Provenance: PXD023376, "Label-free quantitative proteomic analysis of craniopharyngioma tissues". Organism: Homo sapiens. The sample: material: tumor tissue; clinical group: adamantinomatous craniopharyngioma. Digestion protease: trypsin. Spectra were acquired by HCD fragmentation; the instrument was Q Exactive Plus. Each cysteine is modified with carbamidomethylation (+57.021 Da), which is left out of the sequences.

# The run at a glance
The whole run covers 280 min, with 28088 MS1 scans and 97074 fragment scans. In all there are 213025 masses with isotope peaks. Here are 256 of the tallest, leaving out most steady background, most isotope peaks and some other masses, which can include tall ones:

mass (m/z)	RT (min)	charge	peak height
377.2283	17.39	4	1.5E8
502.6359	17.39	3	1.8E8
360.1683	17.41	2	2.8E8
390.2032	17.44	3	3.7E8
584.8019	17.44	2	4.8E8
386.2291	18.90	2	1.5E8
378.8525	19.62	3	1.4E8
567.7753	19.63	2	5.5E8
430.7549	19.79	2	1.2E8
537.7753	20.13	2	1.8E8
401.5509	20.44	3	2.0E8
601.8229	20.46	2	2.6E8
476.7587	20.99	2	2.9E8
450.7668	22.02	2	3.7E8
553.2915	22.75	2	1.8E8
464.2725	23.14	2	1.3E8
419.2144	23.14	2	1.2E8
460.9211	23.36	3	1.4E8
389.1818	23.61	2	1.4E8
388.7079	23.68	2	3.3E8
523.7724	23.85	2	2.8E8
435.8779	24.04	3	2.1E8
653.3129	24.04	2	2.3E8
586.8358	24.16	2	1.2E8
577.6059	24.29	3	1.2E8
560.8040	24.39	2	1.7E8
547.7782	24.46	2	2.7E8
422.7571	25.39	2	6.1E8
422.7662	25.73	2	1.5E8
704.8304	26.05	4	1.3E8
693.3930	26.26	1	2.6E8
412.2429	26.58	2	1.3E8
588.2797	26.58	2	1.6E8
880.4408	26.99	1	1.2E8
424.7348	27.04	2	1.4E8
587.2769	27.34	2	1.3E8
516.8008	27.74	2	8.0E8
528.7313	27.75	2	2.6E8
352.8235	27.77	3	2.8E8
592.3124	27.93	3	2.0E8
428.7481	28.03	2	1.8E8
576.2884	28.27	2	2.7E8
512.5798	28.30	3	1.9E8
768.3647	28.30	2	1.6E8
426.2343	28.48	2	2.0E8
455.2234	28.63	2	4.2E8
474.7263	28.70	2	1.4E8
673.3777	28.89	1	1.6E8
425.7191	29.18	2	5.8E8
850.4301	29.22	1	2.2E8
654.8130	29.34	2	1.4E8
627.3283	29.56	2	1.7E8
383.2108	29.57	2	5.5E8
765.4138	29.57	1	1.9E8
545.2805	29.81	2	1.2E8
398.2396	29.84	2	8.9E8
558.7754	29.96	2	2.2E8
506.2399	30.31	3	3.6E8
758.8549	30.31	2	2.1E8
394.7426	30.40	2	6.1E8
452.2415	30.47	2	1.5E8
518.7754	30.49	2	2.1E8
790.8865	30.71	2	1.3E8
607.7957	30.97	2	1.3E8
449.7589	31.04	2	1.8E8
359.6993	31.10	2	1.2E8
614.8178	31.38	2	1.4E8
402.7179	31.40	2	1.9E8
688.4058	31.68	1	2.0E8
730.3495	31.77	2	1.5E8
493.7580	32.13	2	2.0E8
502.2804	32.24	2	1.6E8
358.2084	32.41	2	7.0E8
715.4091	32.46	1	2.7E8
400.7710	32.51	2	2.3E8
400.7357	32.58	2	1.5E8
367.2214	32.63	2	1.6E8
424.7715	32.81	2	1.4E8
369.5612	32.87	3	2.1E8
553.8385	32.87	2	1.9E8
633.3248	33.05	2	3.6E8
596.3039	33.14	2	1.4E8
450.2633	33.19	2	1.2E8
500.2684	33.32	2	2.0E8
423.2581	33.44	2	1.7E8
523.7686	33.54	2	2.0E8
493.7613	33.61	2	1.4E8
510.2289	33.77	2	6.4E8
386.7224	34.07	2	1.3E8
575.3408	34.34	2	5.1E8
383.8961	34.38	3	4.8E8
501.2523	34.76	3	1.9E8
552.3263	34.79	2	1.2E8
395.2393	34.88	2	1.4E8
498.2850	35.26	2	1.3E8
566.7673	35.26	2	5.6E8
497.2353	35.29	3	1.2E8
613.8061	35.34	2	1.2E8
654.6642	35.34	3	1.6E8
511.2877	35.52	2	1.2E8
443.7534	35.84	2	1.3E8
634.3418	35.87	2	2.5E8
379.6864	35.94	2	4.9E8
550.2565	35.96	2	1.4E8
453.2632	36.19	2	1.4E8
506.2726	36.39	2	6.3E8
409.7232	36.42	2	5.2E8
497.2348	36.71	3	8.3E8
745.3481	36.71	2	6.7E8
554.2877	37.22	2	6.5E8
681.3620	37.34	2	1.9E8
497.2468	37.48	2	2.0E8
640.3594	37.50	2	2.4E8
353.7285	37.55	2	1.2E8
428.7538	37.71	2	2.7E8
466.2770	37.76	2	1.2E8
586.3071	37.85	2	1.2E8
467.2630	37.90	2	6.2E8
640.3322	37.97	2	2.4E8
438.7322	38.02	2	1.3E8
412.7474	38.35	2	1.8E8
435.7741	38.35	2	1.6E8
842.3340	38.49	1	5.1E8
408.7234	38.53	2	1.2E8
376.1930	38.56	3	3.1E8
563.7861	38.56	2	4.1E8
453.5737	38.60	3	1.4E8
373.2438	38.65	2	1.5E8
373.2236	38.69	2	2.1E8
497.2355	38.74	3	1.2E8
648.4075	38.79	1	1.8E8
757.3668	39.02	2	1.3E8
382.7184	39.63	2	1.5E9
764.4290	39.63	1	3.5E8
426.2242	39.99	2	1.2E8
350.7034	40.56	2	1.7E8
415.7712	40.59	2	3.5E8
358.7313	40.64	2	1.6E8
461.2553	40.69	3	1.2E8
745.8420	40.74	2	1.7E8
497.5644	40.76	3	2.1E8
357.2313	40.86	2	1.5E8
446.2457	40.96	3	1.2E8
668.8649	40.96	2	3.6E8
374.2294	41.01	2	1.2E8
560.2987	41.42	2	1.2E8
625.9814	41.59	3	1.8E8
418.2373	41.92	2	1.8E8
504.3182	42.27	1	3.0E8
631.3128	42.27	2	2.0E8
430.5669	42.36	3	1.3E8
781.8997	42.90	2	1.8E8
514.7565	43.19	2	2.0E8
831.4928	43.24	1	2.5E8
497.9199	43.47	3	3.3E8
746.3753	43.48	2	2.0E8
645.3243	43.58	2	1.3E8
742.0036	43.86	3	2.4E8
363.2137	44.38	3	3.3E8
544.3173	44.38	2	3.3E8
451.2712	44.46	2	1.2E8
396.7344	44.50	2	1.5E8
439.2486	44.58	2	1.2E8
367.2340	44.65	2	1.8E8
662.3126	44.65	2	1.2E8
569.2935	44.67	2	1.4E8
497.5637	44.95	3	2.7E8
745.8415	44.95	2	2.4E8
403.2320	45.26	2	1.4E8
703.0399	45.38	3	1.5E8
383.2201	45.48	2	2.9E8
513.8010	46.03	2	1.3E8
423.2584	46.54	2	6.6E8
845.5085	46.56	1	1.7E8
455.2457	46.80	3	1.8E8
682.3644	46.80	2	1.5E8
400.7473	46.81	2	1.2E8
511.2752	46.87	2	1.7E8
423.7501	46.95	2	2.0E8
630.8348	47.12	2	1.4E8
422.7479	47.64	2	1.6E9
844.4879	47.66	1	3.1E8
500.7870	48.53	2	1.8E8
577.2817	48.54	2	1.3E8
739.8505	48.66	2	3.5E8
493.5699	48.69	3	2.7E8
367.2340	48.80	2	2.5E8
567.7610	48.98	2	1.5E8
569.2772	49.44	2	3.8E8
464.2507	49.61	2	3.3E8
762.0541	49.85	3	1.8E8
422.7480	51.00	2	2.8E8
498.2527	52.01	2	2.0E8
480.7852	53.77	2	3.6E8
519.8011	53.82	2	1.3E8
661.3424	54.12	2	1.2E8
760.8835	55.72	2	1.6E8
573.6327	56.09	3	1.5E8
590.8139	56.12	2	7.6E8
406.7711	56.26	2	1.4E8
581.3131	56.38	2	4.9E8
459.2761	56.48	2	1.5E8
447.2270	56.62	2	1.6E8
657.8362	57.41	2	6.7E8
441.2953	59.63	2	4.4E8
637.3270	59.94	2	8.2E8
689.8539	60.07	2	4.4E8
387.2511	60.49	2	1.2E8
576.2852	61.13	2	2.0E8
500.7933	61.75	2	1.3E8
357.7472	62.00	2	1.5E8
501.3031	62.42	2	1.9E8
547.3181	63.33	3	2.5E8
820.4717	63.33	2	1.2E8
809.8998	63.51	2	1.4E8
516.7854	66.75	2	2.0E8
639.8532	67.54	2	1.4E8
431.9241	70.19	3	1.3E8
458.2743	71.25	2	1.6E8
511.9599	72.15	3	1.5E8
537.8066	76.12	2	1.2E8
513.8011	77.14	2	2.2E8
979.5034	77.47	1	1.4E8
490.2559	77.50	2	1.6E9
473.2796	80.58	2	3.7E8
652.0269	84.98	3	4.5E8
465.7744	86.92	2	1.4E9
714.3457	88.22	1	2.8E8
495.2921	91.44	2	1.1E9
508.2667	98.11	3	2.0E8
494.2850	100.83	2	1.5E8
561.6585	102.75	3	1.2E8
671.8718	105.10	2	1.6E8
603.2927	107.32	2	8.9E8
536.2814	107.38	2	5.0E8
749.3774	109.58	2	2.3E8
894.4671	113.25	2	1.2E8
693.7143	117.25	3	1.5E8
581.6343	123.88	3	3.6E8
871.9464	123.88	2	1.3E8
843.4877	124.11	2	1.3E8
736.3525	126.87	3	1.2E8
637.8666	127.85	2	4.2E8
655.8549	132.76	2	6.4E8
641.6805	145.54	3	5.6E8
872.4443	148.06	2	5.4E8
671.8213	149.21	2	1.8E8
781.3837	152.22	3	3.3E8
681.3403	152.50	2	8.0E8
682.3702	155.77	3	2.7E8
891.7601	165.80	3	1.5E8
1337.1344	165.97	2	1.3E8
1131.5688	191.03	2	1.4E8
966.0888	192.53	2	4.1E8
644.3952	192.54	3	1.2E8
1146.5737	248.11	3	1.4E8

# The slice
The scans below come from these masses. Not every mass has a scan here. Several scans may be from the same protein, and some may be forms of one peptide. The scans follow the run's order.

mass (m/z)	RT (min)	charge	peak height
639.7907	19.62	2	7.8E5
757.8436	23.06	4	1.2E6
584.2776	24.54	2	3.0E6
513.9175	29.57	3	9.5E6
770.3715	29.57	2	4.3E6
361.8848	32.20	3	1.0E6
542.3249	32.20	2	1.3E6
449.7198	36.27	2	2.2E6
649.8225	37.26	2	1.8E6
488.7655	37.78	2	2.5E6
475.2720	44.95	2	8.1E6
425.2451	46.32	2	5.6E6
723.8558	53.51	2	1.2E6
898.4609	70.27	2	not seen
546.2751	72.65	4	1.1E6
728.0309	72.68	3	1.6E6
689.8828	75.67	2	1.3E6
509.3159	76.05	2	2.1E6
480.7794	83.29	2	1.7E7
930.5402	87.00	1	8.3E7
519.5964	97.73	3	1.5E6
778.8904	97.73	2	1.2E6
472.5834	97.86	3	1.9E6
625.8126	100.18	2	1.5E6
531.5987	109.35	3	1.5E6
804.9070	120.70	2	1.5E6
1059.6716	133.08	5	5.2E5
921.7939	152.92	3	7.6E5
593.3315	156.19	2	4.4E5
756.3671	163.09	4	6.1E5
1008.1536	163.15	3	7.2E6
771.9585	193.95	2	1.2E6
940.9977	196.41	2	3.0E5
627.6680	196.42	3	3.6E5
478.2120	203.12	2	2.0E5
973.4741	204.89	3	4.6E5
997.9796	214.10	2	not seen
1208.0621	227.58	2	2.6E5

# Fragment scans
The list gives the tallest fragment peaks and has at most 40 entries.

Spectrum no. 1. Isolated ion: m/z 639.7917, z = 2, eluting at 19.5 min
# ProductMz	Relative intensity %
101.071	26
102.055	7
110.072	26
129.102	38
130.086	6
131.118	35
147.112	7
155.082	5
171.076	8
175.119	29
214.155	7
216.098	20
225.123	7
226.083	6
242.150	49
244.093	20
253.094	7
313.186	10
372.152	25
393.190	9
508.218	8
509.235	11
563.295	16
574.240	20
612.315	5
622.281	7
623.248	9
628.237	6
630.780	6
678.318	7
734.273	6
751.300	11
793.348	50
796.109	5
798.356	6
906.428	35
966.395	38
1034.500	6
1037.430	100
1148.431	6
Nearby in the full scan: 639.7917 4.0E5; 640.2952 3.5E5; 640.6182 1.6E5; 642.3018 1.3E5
Assignments:
y1	175.119
y3	393.190
y4	508.218
y5	623.248
y6	751.300
y8	966.395
y9	1037.430
b2	242.150
b3	313.186
y6-NH3	734.273
y10-H2O++	574.240
b2-NH3	225.123
a2	214.155
prec-H2O++	630.780
int(SQ)	216.098
int(QD)	244.093
int(QQD)	372.152
immonium Q	101.071
Proposed peptide: IQASQQDDSMR (99%)
Protein: Lipolysis-stimulated lipoprotein receptor (LSR, Q86X29)

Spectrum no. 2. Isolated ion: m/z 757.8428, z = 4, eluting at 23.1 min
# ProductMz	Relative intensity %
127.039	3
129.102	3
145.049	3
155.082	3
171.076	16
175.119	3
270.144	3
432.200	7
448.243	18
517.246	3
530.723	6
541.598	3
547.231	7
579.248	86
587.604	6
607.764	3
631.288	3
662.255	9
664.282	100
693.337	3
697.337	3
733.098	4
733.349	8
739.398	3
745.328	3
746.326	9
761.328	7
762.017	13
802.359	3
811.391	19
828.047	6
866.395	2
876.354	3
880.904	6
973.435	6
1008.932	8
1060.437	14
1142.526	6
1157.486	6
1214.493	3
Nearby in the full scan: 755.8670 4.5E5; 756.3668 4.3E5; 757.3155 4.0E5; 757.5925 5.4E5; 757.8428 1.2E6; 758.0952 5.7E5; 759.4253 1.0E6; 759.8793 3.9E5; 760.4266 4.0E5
Assignments: no assignments
Proposed peptide: unidentified

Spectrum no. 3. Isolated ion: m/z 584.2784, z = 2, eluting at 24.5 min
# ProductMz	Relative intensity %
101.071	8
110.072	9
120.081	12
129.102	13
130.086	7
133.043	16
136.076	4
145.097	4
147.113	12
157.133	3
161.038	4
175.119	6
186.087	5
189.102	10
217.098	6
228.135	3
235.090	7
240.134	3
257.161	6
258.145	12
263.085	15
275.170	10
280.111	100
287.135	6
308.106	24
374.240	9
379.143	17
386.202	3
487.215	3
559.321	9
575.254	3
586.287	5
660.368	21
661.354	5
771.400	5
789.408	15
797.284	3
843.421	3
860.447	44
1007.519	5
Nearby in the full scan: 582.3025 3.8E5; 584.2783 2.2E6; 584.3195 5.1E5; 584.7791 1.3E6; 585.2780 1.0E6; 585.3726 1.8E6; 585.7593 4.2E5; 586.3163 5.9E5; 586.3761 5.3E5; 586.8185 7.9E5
Assignments:
y1	147.113
y2	275.170
y3	374.240
y5	559.321
y6	660.368
y7	789.408
y8	860.447
y9	1007.519
b2	308.106
b3	379.143
y1-H2O	129.102
y1-NH3	130.086
y2-H2O	257.161
y2-NH3	258.145
y7-H2O	771.400
y7-H2O++	386.202
y8-NH3	843.421
a1	133.043
a2	280.111
int(GQ)	186.087
int(QV)	228.135
int(TGQ)	287.135
immonium Q	101.071
immonium F	120.081
Proposed peptide: CFAETGQVQK (99%)
Protein: Clathrin heavy chain 1 (CLTC, Q00610)

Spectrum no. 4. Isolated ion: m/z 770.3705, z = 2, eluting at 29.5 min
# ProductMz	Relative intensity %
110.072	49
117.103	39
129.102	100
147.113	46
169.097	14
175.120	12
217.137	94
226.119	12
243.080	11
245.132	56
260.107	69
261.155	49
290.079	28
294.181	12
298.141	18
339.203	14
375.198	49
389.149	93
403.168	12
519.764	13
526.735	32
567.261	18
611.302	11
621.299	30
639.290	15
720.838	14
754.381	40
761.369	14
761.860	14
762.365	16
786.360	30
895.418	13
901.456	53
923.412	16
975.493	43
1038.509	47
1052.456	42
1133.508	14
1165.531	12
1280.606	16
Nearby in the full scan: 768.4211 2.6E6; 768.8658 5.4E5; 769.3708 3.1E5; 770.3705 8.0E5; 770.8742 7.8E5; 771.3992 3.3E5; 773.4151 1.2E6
Assignments:
y1	147.113
y2	261.155
y3	375.198
y6	754.381
y7	901.456
y8	1038.509
y8++	519.764
y11++	720.838
b2	260.107
b3	389.149
b5	639.290
b6	786.360
b7	923.412
b8	1052.456
b8++	526.735
y1-H2O	129.102
a7	895.418
prec-H2O++	761.369
prec-NH3++	761.860
int(CE)	290.079
int(CEI)	403.168
immonium H	110.072
prec-NH3++ isotope	762.365
Proposed peptide: VCEIHFHEINNK (99%)
Protein: RNA-binding protein Musashi homolog 2 (MSI2, Q96DH6) (or a close relative)

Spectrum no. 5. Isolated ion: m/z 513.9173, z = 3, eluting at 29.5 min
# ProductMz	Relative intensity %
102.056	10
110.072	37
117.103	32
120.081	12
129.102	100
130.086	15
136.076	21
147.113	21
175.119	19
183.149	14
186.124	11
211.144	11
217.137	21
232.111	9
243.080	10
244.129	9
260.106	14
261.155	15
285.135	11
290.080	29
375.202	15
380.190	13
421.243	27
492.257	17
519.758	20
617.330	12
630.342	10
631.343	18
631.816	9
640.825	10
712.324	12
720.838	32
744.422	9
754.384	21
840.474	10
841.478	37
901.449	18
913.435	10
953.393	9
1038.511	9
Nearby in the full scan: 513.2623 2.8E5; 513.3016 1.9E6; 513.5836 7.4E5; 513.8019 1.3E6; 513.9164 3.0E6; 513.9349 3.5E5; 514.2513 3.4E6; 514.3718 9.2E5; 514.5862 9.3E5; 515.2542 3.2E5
Same neutral mass as scan 4, at another charge and at about the same time. The peaks in common include that scan's y1, y2, y3, y6, y7, y8, y8++ and y11++.
Assignments:
y1	147.113
y2	261.155
y3	375.202
y5	617.330
y6	754.384
y7	901.449
y8	1038.511
y8++	519.758
y10++	640.825
y11++	720.838
b2	260.106
y1-H2O	129.102
y1-NH3	130.086
y2-NH3	244.129
y10-H2O++	631.816
y11-NH3++	712.324
a2	232.111
int(EIH)	380.190
immonium E	102.056
immonium H	110.072
immonium F	120.081
Proposed peptide: VCEIHFHEINNK (99%)
Protein: RNA-binding protein Musashi homolog 2 (MSI2, Q96DH6) (or a close relative)

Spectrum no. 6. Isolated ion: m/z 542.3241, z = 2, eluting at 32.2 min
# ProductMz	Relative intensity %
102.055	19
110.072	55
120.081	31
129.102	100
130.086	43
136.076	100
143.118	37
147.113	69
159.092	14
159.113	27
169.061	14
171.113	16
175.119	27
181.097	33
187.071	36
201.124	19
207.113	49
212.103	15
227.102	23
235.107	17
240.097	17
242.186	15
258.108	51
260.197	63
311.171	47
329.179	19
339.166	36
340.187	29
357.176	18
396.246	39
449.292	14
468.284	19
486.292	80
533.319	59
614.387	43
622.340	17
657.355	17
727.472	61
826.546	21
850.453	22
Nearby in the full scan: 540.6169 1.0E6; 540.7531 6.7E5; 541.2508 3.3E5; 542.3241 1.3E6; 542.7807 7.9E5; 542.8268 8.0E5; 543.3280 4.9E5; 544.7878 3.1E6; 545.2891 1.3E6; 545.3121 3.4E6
Assignments:
y1	147.113
y2	260.197
y4	486.292
y5	614.387
y6	727.472
y7	826.546
y8++	449.292
b2	187.071
b3	258.108
b4	357.176
y1-H2O	129.102
y1-NH3	130.086
y2-H2O	242.186
y4-H2O	468.284
b2-H2O	169.061
b3-H2O	240.097
b4-H2O	339.166
a1	102.055
a4	329.179
prec-H2O++	533.319
int(AV-CO)	143.118
int(AV)	171.113
int(PE)	227.102
int(PEL)	340.187
Proposed peptide: EGAVLKPELK (99%)
Protein: Proteasome adapter and scaffold protein ECM29 (ECPAS, Q5VYK3)

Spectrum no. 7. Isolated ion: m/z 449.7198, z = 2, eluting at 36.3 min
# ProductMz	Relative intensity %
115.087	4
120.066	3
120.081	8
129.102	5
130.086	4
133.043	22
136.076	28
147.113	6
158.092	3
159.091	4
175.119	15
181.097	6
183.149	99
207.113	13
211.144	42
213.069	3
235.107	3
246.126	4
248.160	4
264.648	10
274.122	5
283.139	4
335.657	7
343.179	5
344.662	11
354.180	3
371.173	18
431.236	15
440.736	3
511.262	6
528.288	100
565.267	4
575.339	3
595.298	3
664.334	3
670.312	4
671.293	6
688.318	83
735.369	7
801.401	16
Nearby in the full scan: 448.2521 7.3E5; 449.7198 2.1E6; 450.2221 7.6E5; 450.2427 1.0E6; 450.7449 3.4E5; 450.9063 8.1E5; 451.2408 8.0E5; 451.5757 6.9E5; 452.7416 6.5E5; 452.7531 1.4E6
Assignments:
y1	147.113
y2	248.160
y5	565.267
y5++	283.139
y6	664.334
b2	235.107
y1-H2O	129.102
y1-NH3	130.086
a2	207.113
immonium F	120.081
Proposed peptide: SFVAMDTK (90%)
Protein: von Willebrand factor A domain-containing protein 8 (VWA8, A3KMH1)

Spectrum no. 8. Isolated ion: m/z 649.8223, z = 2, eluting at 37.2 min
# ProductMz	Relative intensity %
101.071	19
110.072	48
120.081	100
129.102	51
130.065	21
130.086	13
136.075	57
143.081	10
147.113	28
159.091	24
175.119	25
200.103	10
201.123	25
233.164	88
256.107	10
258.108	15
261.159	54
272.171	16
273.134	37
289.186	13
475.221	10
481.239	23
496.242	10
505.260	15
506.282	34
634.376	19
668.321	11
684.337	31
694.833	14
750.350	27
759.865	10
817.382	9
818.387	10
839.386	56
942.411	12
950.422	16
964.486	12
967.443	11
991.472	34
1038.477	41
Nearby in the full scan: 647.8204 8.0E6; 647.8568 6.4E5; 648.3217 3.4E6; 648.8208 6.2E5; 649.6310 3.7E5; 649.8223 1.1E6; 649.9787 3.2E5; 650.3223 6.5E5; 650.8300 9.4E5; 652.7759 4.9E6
Assignments:
y1	147.113
y3	289.186
y5	505.260
y6	668.321
y8	839.386
y9	967.443
y10	1038.477
b2	261.159
y1-H2O	129.102
y1-NH3	130.086
y2-NH3	201.123
y9-NH3	950.422
y9-H2O++	475.221
a2	233.164
int(AA)	143.081
int(AQ)	200.103
immonium Q	101.071
immonium F	120.081
immonium Y	136.075
Proposed peptide: LFAQGNYSEAAK (99%)
Protein: Clathrin heavy chain 1 (CLTC, Q00610)

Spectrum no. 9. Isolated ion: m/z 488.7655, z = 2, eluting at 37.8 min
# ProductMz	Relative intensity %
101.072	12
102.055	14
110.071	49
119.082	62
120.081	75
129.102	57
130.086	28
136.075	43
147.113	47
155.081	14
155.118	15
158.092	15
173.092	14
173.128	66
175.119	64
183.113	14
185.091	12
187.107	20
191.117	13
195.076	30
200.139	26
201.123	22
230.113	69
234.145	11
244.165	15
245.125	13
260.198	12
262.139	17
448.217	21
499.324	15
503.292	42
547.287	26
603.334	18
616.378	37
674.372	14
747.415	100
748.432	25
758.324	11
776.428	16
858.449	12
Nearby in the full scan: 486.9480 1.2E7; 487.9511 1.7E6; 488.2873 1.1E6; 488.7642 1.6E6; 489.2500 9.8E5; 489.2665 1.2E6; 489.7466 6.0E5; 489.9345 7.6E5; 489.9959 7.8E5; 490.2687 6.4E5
Assignments:
y1	175.119
y4	503.292
y5	616.378
y6	747.415
b2	230.113
y1-NH3	158.092
y7-NH3	858.449
immonium Q	101.072
Proposed peptide: TQMITINR (99%)
Protein: Cell division cycle and apoptosis regulator protein 1 (CCAR1, Q8IX12)

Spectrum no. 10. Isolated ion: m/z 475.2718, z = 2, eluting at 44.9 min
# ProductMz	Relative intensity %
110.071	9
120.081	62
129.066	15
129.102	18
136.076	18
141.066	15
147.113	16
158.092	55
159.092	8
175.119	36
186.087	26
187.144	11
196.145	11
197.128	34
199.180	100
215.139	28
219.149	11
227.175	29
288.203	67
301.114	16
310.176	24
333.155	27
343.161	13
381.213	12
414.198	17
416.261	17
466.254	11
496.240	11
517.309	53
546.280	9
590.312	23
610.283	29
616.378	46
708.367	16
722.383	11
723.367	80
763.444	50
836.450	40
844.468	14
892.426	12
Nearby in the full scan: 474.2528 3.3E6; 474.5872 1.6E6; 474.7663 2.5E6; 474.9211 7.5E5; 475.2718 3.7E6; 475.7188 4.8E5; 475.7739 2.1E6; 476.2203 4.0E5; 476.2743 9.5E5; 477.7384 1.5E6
Assignments:
y1	147.113
y2	310.176
y3	381.213
y4	496.240
y5	610.283
y6	723.367
y7	836.450
b2	227.175
y1-H2O	129.102
a2	199.180
int(NDA)	301.114
int(IND)	343.161
int(INDA)	414.198
immonium Y	136.076
Proposed peptide: ILINDAYK (99%)
Protein: Mitochondrial inner membrane m-AAA protease component AFG3L2 (AFG3L2, Q9Y4W6)

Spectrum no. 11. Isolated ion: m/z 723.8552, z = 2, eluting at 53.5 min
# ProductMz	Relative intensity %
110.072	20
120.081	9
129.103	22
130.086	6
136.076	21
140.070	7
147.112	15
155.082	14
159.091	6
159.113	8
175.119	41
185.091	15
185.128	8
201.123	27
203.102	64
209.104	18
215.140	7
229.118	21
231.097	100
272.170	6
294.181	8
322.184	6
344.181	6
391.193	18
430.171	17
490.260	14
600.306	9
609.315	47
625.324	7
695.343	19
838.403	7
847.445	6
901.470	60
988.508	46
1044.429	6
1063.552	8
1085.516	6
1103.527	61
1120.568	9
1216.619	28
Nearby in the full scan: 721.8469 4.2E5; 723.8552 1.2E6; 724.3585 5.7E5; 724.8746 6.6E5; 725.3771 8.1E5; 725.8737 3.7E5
Assignments:
y1	175.119
y3	391.193
y4	490.260
y8	901.470
y9	988.508
y10	1103.527
y11	1216.619
b2	231.097
b3	344.181
y10-H2O	1085.516
a2	203.102
int(SP)	185.091
int(VT)	201.123
int(ID)	229.118
Proposed peptide: TEIDSPTNVVTDR (99%)
Protein: Tenascin-N (TNN, Q9UQP3)

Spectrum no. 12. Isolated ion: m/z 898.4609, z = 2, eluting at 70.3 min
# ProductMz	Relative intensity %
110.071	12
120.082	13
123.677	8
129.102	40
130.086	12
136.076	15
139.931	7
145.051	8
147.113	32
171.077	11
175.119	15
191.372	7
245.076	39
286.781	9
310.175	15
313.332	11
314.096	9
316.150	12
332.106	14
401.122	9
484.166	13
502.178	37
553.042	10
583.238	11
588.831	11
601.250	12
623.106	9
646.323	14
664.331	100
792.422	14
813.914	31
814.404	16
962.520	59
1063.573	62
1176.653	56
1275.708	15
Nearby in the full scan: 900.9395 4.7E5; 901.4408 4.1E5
Assignments:
y1	147.113
y2	310.175
y6	664.331
y7	792.422
y9	962.520
y10	1063.573
y11	1176.653
y11++	588.831
y12	1275.708
b2	245.076
b3	332.106
y1-H2O	129.102
y1-NH3	130.086
y6-H2O	646.323
b3-H2O	314.096
b5-H2O	502.178
b6-H2O	601.250
immonium Y	136.076
Proposed peptide: DESSTVLTGLKPGEAYK with an M+1 precursor (99%)
Protein: Tenascin-N (TNN, Q9UQP3)

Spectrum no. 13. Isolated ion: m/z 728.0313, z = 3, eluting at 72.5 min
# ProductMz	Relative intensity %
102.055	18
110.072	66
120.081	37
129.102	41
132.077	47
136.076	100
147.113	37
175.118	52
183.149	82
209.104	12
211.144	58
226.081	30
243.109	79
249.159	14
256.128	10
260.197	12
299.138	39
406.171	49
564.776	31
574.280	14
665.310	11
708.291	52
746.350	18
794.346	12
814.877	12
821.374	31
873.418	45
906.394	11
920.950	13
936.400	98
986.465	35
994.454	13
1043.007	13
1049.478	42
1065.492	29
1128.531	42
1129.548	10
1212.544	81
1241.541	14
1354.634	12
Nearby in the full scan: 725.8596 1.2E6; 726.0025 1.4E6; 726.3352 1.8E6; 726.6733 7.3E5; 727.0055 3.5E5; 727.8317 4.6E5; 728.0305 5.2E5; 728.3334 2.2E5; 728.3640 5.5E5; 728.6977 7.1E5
Assignments:
y1	147.113
y2	260.197
y10	1241.541
y11	1354.634
y12++	746.350
y13++	814.877
y15++	920.950
y16++	986.465
y17++	1043.007
b2	211.144
y1-H2O	129.102
a2	183.149
immonium E	102.055
immonium H	110.072
immonium Y	136.076
Proposed peptide: PLMVIHHLEDCQYSQALK (99%)
Protein: Anterior gradient protein 3 (AGR3, Q8TD06)

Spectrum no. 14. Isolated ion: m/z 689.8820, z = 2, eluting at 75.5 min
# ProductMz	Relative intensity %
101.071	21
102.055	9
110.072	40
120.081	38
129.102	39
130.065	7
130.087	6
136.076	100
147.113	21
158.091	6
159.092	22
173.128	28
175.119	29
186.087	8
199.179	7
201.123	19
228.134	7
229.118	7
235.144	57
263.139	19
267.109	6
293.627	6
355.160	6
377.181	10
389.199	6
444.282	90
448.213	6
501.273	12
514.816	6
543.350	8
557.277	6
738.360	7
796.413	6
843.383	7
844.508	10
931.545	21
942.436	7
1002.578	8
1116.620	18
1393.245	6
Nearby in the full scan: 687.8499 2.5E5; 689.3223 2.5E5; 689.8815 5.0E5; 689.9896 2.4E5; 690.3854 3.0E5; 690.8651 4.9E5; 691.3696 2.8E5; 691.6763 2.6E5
Assignments:
y1	147.113
y4	444.282
y5	543.350
y8	844.508
y9	931.545
y10	1002.578
y11	1116.620
b2	263.139
b3	377.181
b4	448.213
y1-H2O	129.102
y1-NH3	130.087
a2	235.144
int(NA-CO)	158.091
int(SL-CO)	173.128
int(NA)	186.087
int(SL)	201.123
int(SSTI)	389.199
immonium Y	136.076
Proposed peptide: VYNASSTIVPSLK (99%)
Protein: Aladin (AAAS, Q9NRG9)

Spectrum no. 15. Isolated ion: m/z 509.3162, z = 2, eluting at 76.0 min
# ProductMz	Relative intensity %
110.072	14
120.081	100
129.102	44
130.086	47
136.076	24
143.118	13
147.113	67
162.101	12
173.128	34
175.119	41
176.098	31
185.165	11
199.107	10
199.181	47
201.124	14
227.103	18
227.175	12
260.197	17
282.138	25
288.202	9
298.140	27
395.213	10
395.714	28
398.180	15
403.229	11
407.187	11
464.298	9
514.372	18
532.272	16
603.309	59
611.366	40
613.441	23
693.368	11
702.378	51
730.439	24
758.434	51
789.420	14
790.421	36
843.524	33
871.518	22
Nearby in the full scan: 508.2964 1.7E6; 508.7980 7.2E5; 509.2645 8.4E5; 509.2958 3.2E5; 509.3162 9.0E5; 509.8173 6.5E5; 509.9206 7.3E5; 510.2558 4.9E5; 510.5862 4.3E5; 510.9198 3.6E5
Assignments:
y1	147.113
y2	260.197
b4	464.298
b5	611.366
b6	758.434
b7	871.518
y1-H2O	129.102
y1-NH3	130.086
a6	730.439
a7	843.524
immonium F	120.081
Proposed peptide: RPPLFFLK (99%)
Protein: ABC-type organic anion transporter ABCA8 (ABCA8, O94911)

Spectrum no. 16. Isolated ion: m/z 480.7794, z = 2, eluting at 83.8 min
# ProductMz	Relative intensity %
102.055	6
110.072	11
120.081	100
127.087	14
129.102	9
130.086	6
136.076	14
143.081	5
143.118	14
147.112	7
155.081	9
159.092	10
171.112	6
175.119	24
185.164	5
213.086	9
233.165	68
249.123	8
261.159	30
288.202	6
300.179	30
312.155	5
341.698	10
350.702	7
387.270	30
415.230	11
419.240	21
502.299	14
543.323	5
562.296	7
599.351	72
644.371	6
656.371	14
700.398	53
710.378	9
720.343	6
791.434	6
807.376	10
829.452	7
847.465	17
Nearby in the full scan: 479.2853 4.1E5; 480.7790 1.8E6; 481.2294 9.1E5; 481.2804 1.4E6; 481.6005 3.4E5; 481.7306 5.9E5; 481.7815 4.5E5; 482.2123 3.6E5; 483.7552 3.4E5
Assignments:
y1	175.119
y2	288.202
y3	387.270
y4	502.299
y5	599.351
y5++	300.179
y6	700.398
y6++	350.702
y7	847.465
b2	261.159
y6-H2O++	341.698
y7-H2O	829.452
y7-H2O++	415.230
a2	233.165
int(PD)	213.086
int(FT)	249.123
int(PDV)	312.155
immonium F	120.081
Proposed peptide: LFTPDVIR (99%)
Protein: NAD-dependent malic enzyme, mitochondrial (ME2, P23368)

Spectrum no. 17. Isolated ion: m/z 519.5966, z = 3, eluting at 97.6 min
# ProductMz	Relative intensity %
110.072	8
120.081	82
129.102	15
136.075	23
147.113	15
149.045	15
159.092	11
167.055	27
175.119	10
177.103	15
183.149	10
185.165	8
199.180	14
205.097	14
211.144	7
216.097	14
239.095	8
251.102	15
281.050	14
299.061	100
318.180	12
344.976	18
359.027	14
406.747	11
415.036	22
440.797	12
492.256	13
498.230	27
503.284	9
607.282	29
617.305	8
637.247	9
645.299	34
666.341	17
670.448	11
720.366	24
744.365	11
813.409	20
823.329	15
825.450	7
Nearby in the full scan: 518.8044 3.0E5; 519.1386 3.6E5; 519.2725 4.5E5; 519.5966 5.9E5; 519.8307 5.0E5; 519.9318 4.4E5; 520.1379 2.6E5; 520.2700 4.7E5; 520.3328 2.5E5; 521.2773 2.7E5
Assignments:
y1	147.113
y4	503.284
y5	666.341
y6	813.409
b4	498.230
b5	645.299
b6	744.365
y1-H2O	129.102
a5	617.305
immonium F	120.081
immonium Y	136.075
Proposed peptide: RDPEFVFYDQLK (99%)
Protein: BOS complex subunit NCLN (NCLN, Q969V3)

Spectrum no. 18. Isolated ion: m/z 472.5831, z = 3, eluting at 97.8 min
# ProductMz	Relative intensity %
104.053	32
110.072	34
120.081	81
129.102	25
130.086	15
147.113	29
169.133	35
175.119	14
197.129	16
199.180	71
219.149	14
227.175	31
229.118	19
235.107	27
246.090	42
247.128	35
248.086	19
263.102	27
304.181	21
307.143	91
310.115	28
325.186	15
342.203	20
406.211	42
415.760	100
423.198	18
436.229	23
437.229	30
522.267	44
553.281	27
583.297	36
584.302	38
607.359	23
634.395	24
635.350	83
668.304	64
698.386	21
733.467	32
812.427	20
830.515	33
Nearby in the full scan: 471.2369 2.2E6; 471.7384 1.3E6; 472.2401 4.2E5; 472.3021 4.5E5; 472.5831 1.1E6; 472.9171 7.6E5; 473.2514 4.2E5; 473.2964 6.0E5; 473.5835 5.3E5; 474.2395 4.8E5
Assignments:
y1	147.113
y2	307.143
y3	406.211
y4	553.281
y5	668.304
b5	522.267
b6	635.350
y1-H2O	129.102
y1-NH3	130.086
a6	607.359
int(HGD)	310.115
int(DLI)	342.203
int(LHGD)	423.198
immonium H	110.072
immonium F	120.081
Proposed peptide: VLHGDLIDFVCK (99%)
Protein: Coagulation factor XIII B chain (F13B, P05160)

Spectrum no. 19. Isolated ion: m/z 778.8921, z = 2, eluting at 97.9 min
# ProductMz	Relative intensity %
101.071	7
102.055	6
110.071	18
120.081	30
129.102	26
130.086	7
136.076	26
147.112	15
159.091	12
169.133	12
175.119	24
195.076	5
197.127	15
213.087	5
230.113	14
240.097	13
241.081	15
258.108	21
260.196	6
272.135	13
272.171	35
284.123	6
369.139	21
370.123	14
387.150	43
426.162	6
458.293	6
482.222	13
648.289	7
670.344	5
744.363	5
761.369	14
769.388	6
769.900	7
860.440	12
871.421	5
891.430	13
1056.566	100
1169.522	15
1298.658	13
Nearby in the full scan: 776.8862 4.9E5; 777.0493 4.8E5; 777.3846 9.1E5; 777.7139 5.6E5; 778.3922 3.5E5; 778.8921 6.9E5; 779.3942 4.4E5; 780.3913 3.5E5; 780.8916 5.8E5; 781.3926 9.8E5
Assignments:
y1	147.112
y2	260.196
b2	272.135
b6	744.363
b7	891.430
b9	1169.522
y1-H2O	129.102
y1-NH3	130.086
int(FYD)	426.162
immonium Q	101.071
immonium E	102.055
immonium F	120.081
immonium Y	136.076
Proposed peptide: RDPEFVFYDQLK (99%)
Protein: BOS complex subunit NCLN (NCLN, Q969V3)

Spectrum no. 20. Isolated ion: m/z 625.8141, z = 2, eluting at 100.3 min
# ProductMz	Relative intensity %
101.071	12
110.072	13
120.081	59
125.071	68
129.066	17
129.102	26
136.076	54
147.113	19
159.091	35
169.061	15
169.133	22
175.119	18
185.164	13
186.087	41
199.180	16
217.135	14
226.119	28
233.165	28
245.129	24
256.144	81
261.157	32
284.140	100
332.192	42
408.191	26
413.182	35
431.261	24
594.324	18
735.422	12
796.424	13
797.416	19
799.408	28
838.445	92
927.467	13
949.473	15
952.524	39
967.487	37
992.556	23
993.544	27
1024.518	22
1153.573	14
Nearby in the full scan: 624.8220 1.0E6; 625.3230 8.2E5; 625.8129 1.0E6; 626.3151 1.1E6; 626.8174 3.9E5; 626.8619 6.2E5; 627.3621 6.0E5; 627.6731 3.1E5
Assignments:
y1	147.113
y3	261.157
y4	332.192
y5	431.261
y6	594.324
y8	838.445
y9	967.487
y10	1153.573
b2	284.140
b3	413.182
y1-H2O	129.102
y9-H2O	949.473
a2	256.144
int(AG-CO)	101.071
int(AG)	129.066
int(AGG)	186.087
int(PF-CO)	217.135
int(PF)	245.129
int(PFY)	408.191
immonium F	120.081
immonium Y	136.076
immonium W	159.091
Proposed peptide: PWEPFYVAGGK (99%)
Protein: Beta-1,4-glucuronyltransferase 1 (B4GAT1, O43505)

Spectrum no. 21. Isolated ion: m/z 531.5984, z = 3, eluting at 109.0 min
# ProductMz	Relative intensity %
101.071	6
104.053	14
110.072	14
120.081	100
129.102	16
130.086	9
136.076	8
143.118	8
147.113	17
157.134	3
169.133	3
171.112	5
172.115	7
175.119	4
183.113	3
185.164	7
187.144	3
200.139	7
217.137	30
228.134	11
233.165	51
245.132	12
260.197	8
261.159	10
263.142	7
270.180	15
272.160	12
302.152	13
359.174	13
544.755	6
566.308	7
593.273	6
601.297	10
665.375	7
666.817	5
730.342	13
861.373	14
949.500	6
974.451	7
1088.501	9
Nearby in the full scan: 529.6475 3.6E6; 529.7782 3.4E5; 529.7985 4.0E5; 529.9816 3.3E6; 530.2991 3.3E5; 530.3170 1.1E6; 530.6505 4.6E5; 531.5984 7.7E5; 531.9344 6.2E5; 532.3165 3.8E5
Assignments:
y1	147.113
y5	593.273
y6	730.342
y7	861.373
y8	974.451
y9	1088.501
y9++	544.755
y10++	601.297
y11++	666.817
b2	261.159
y1-H2O	129.102
y1-NH3	130.086
a2	233.165
int(LN-CO)	200.139
int(IM-CO)	217.137
int(LN)	228.134
int(IM)	245.132
int(MLN)	359.174
immonium M	104.053
immonium H	110.072
immonium F	120.081
Proposed peptide: FIMLNLMHETTDK (99%)
Protein: Anterior gradient protein 3 (AGR3, Q8TD06)

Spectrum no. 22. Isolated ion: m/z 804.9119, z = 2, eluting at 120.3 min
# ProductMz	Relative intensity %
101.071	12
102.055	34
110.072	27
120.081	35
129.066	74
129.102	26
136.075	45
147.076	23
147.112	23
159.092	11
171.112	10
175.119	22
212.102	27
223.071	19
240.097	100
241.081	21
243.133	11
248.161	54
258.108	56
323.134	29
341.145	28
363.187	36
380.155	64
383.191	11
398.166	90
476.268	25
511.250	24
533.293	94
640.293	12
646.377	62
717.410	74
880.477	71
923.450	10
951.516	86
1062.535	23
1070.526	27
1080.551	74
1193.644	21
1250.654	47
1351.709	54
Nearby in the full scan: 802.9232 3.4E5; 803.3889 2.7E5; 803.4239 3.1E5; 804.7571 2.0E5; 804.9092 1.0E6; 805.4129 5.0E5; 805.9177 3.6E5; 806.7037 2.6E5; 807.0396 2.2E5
Assignments:
y1	147.112
y2	248.161
y3	363.187
y4	476.268
y5	533.293
y6	646.377
y7	717.410
y8	880.477
y9	951.516
y10	1080.551
y11	1193.644
y12	1250.654
y13	1351.709
b2	258.108
y1-H2O	129.102
y10-H2O	1062.535
b2-H2O	240.097
b2-NH3	241.081
b3-H2O	341.145
b4-H2O	398.166
b5-H2O	511.250
b6-H2O	640.293
a1	102.055
int(GL)	171.112
int(LE)	243.133
immonium Q	101.071
immonium Y	136.075
Proposed peptide: EQTGLEAYALGLDTK (99%)
Protein: Lanosterol synthase (LSS, P48449)

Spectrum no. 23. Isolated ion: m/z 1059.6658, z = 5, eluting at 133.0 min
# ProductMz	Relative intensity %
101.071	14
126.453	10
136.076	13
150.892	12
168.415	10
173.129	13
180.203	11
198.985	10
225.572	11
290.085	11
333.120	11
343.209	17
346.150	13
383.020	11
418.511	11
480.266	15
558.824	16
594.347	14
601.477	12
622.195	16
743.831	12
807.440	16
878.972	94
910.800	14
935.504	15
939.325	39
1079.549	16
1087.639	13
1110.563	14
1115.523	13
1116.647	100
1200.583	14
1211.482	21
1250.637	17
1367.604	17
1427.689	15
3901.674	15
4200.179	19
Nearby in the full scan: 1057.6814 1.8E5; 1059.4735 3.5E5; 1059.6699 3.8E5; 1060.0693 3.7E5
Assignments: no assignments
Proposed peptide: no confident match

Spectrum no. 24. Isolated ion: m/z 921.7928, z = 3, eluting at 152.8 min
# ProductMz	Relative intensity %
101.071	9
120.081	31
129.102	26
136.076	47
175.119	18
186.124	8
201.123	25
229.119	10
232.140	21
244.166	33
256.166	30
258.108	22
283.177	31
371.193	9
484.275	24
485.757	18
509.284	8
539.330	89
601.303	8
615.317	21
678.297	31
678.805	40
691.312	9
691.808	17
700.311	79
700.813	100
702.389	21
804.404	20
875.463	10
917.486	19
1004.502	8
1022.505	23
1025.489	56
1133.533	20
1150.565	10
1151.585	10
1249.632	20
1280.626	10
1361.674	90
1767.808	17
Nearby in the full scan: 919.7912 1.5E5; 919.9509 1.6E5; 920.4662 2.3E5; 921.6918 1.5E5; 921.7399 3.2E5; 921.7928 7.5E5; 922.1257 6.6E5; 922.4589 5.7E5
Assignments:
y1	175.119
y2	232.140
y5	539.330
y6	702.389
y8	917.486
y10	1151.585
y11	1280.626
y15	1767.808
y18++	1025.489
b3	256.166
b5	484.275
b6	615.317
y12-H2O	1361.674
int(GK)	186.124
int(VE-CO)	201.123
int(VE)	229.119
int(PGK)	283.177
immonium Q	101.071
immonium F	120.081
immonium Y	136.076
Proposed peptide: AAIVEMVPGKPMCVESFSQYPPLGR (99%)
Protein: Elongation factor 1-alpha 2 (EEF1A2, Q05639)

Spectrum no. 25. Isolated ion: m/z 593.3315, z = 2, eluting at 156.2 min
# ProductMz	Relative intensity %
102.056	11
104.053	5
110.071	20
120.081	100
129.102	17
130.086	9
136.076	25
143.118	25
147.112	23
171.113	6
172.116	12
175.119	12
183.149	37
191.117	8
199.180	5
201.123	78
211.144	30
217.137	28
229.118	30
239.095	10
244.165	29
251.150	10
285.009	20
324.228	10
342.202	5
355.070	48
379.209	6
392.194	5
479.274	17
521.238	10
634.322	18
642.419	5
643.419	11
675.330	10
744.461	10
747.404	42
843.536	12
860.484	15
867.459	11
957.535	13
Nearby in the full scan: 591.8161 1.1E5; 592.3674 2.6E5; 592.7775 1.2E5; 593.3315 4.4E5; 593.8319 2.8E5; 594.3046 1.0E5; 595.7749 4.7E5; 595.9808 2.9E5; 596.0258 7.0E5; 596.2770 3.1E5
Assignments:
y1	147.112
y3	392.194
y4	521.238
y5	634.322
y6	747.404
y7	860.484
y8	957.535
y8++	479.274
b2	229.118
y1-H2O	129.102
y1-NH3	130.086
a2	201.123
int(LPL)	324.228
immonium E	102.056
immonium M	104.053
Proposed peptide: DLPLLIENMK (99%)
Protein: Anterior gradient protein 3 (AGR3, Q8TD06)

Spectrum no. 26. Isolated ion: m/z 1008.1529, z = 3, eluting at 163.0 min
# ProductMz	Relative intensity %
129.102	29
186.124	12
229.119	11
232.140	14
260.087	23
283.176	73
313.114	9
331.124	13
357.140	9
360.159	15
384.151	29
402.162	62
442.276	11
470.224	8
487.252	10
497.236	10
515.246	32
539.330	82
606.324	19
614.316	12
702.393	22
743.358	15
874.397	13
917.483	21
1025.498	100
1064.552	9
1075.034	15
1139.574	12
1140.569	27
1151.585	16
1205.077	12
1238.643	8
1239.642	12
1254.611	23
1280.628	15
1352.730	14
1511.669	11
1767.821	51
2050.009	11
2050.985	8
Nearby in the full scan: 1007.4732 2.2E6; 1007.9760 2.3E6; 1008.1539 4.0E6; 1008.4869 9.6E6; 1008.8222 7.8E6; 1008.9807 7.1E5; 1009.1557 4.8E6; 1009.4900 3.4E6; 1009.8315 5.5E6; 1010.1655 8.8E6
Against scan 24, this peptide measures about 259.08 Da heavier. Recurring here: that scan's y2, y5, y6, y8, y10, y11, y15 and y18++. Shifted by that mass: that scan's b3 to 515.246 (b6 here), b5 to 743.358 (b8 here), b6 to 874.397 (b9 here).
Assignments:
y2	232.140
y4	442.276
y5	539.330
y6	702.393
y8	917.483
y9	1064.552
y10	1151.585
y11	1280.628
y15	1767.821
y18++	1025.498
y19++	1075.034
y21++	1205.077
y22++	1254.611
b3	260.087
b4	331.124
b5	402.162
b6	515.246
b7	614.316
b8	743.358
b9	874.397
b4-H2O	313.114
b5-H2O	384.151
b6-H2O	497.236
a6	487.252
int(GK)	186.124
int(VE)	229.119
int(PGK)	283.176
int(VEM)	360.159
Proposed peptide: SGDAAIVEMVPGKPMCVESFSQYPPLGR (99%)
Protein: Elongation factor 1-alpha 2 (EEF1A2, Q05639)

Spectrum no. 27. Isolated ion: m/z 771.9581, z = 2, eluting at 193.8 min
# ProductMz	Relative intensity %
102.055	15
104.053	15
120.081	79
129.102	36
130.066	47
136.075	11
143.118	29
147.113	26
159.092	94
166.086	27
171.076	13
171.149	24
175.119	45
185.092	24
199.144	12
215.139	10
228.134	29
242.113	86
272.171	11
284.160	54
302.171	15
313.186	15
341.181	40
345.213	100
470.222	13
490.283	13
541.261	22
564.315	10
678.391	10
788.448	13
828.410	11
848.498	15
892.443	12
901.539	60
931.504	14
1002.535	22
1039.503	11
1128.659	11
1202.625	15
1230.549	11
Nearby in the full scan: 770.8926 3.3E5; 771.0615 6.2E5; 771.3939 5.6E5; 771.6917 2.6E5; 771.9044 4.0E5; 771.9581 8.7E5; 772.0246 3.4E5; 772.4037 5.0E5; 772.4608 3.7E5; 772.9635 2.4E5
Assignments:
y1	147.113
y3	345.213
y8	788.448
y9	901.539
y11	1128.659
b3	302.171
y1-H2O	129.102
b2-H2O	171.076
b3-H2O	284.160
Proposed peptide: STLLNILSGLSVPTK (90%)
Protein: ABC-type organic anion transporter ABCA8 (ABCA8, O94911)

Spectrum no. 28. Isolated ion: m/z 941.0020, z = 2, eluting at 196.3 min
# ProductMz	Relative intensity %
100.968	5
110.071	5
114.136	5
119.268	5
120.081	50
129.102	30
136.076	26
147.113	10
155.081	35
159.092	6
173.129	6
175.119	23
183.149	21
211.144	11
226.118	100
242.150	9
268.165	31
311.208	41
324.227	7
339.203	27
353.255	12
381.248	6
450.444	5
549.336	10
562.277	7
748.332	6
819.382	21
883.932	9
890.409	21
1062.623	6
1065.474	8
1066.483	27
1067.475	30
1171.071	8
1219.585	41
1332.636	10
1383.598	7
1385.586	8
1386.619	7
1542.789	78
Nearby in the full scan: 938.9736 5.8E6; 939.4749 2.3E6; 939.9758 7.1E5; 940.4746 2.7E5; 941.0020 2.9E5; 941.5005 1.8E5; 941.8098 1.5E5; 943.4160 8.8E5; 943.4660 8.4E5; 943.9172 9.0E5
Assignments:
y1	175.119
y4	562.277
y6	748.332
y7	819.382
y8	890.409
y11	1219.585
y12	1332.636
y14	1542.789
b2	155.081
b3	226.118
b4	339.203
b6	549.336
b11	1062.623
a4	311.208
int(LP-CO)	183.149
int(LP)	211.144
int(GAL)	242.150
int(LPL)	324.227
Proposed peptide: PGALPLLSELAAADNCLR (99%)
Protein: Leucine-rich repeat-containing protein 47 (LRRC47, Q8N1G4)

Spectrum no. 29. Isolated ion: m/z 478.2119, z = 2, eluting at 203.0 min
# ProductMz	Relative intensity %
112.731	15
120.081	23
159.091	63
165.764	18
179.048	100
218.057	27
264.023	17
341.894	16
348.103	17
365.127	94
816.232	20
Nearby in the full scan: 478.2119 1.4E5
Assignments:
y1	179.048
b2	218.057
b3	365.127
immonium F	120.081
immonium W	159.091
Proposed peptide: CGFLLWC (85%)
Protein: Receptor expression-enhancing protein 5 (REEP5, Q00765)

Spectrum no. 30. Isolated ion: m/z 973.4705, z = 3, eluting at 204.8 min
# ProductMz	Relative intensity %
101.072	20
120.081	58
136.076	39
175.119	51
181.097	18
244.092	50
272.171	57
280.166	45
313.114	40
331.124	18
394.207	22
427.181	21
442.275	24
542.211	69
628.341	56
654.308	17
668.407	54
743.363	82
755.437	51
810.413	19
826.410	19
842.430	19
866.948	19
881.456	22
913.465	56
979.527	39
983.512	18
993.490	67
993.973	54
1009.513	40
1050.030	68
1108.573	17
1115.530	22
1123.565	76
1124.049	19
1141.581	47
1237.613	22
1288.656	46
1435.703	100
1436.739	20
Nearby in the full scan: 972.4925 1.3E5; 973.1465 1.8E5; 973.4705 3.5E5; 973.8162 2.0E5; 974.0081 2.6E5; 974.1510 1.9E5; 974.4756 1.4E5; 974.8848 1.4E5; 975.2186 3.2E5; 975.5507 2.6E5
Assignments:
y1	175.119
y2	272.171
y6	668.407
y7	755.437
y9	979.527
y10	1108.573
y15++	826.410
y18++	993.490
y19++	1050.030
y20++	1123.565
y22++	1237.613
b2	244.092
b3	331.124
b3-H2O	313.114
b4-NH3	427.181
b5-NH3	542.211
b6-H2O	654.308
a1	101.072
immonium F	120.081
immonium Y	136.076
Proposed peptide: QDSIDLFLGNYSVDELESHSPLSVPR with an M+1 precursor (55%); else QDSIDLFLGN[+0.9840]YSVDELESHSPLSVPR (30%)
Protein: Phosphatidylinositol-3-phosphatase SAC1 (SACM1L, Q9NTJ5)

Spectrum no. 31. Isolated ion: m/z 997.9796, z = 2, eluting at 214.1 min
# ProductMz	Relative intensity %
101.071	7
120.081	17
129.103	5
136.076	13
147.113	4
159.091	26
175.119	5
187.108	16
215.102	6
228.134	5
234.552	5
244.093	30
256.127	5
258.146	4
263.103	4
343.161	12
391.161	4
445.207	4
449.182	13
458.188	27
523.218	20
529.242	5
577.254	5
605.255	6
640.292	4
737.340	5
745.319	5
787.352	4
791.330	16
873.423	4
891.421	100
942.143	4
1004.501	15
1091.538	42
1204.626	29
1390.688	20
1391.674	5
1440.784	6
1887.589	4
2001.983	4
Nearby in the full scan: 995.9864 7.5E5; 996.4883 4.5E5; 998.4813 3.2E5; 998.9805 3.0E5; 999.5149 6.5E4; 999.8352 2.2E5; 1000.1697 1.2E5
Assignments:
y1	147.113
y4	523.218
y6	737.340
y8	891.421
y9	1004.501
y10	1091.538
y11	1204.626
y12	1390.688
b2	215.102
b3	343.161
b4	458.188
b5	605.255
b6	791.330
y1-H2O	129.103
y2-H2O	258.146
y8-H2O	873.423
a2	187.108
int(VQ)	228.134
int(QD)	244.093
int(PGT)	256.127
int(DF)	263.103
int(QDF)	391.161
int(DFW)	449.182
int(PGTLC)	529.242
immonium Q	101.071
immonium F	120.081
immonium W	159.091
Proposed peptide: DVQDFWISLPGTLCSEK (99%)
Protein: Glypican-1 (GPC1, P35052)

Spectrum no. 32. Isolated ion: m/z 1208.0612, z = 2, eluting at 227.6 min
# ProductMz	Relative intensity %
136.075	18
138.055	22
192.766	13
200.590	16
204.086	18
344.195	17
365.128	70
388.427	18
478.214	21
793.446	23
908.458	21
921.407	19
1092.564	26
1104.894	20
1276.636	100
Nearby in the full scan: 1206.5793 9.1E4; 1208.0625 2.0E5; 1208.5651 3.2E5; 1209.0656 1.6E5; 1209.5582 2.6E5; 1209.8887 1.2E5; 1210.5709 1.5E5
Assignments:
y7	793.446
y8	908.458
y10	1092.564
y12	1276.636
b3	365.128
b4	478.214
immonium Y	136.075
Proposed peptide: CGFLLWCMAPSPSN[+0.9840]GAELLYK (85%)
Protein: Receptor expression-enhancing protein 5 (REEP5, Q00765)

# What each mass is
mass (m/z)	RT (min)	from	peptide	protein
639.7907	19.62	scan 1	IQASQQDDSMR	LSR
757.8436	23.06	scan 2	unlabelled	-
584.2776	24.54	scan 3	CFAETGQVQK	CLTC
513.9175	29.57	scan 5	VCEIHFHEINNK	MSI2 (or a close relative)
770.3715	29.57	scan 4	VCEIHFHEINNK	MSI2 (or a close relative)
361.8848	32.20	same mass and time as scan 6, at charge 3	EGAVLKPELK	ECPAS
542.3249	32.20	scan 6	EGAVLKPELK	ECPAS
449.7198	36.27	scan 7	SFVAMDTK	VWA8
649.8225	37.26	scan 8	LFAQGNYSEAAK	CLTC
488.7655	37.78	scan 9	TQMITINR	CCAR1
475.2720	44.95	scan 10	ILINDAYK	AFG3L2
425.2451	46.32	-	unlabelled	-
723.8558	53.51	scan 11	TEIDSPTNVVTDR	TNN
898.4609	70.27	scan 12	DESSTVLTGLKPGEAYK with an M+1 precursor	TNN
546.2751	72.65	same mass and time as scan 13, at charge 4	PLMVIHHLEDCQYSQALK	AGR3
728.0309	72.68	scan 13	PLMVIHHLEDCQYSQALK	AGR3
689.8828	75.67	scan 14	VYNASSTIVPSLK	AAAS
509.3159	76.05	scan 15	RPPLFFLK	ABCA8
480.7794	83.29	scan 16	LFTPDVIR	ME2
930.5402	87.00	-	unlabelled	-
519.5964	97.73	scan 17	RDPEFVFYDQLK	NCLN
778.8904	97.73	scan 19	RDPEFVFYDQLK	NCLN
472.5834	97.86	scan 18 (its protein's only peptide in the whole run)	VLHGDLIDFVCK	F13B (rests on one peptide)
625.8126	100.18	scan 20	PWEPFYVAGGK	B4GAT1
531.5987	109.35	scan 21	FIMLNLMHETTDK	AGR3
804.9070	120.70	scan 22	EQTGLEAYALGLDTK	LSS
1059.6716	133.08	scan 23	unlabelled	-
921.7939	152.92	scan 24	AAIVEMVPGKPMCVESFSQYPPLGR	EEF1A2
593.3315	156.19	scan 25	DLPLLIENMK	AGR3
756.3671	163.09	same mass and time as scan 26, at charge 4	SGDAAIVEMVPGKPMCVESFSQYPPLGR	EEF1A2
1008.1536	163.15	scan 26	SGDAAIVEMVPGKPMCVESFSQYPPLGR	EEF1A2
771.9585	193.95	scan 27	STLLNILSGLSVPTK	ABCA8
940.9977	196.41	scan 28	PGALPLLSELAAADNCLR	LRRC47
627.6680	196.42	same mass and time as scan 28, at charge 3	PGALPLLSELAAADNCLR	LRRC47
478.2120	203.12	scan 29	CGFLLWC	REEP5
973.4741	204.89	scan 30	QDSIDLFLGNYSVDELESHSPLSVPR with an M+1 precursor (uncertain)	SACM1L
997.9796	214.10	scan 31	DVQDFWISLPGTLCSEK	GPC1
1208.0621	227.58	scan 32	CGFLLWCMAPSPSN[+0.9840]GAELLYK	REEP5

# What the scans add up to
- Scans 3 and 8: 2 peptides of Clathrin heavy chain 1 (CLTC, Q00610). These scans cover residues 371-382 and 491-500 of its 1675 residues.
- Scans 11 and 12: 2 peptides of Tenascin-N (TNN, Q9UQP3). These scans cover residues 441-453 and 492-508 of its 1299 residues.
- Scans 13, 21 and 25: 3 peptides of Anterior gradient protein 3 (AGR3, Q8TD06). These scans cover residues 61-78, 95-107 and 147-156 of its 166 residues.
- Scans 15 and 27: 2 peptides of ABC-type organic anion transporter ABCA8 (ABCA8, O94911). These scans cover residues 431-438 and 523-537 of its 1621 residues.
- Scans 24 and 26: 2 peptides of Elongation factor 1-alpha 2 (EEF1A2, Q05639). These scans cover residues 396-423 of its 463 residues.
- Scans 29 and 32: 2 peptides of Receptor expression-enhancing protein 5 (REEP5, Q00765). These scans cover residues 118-138 of its 189 residues.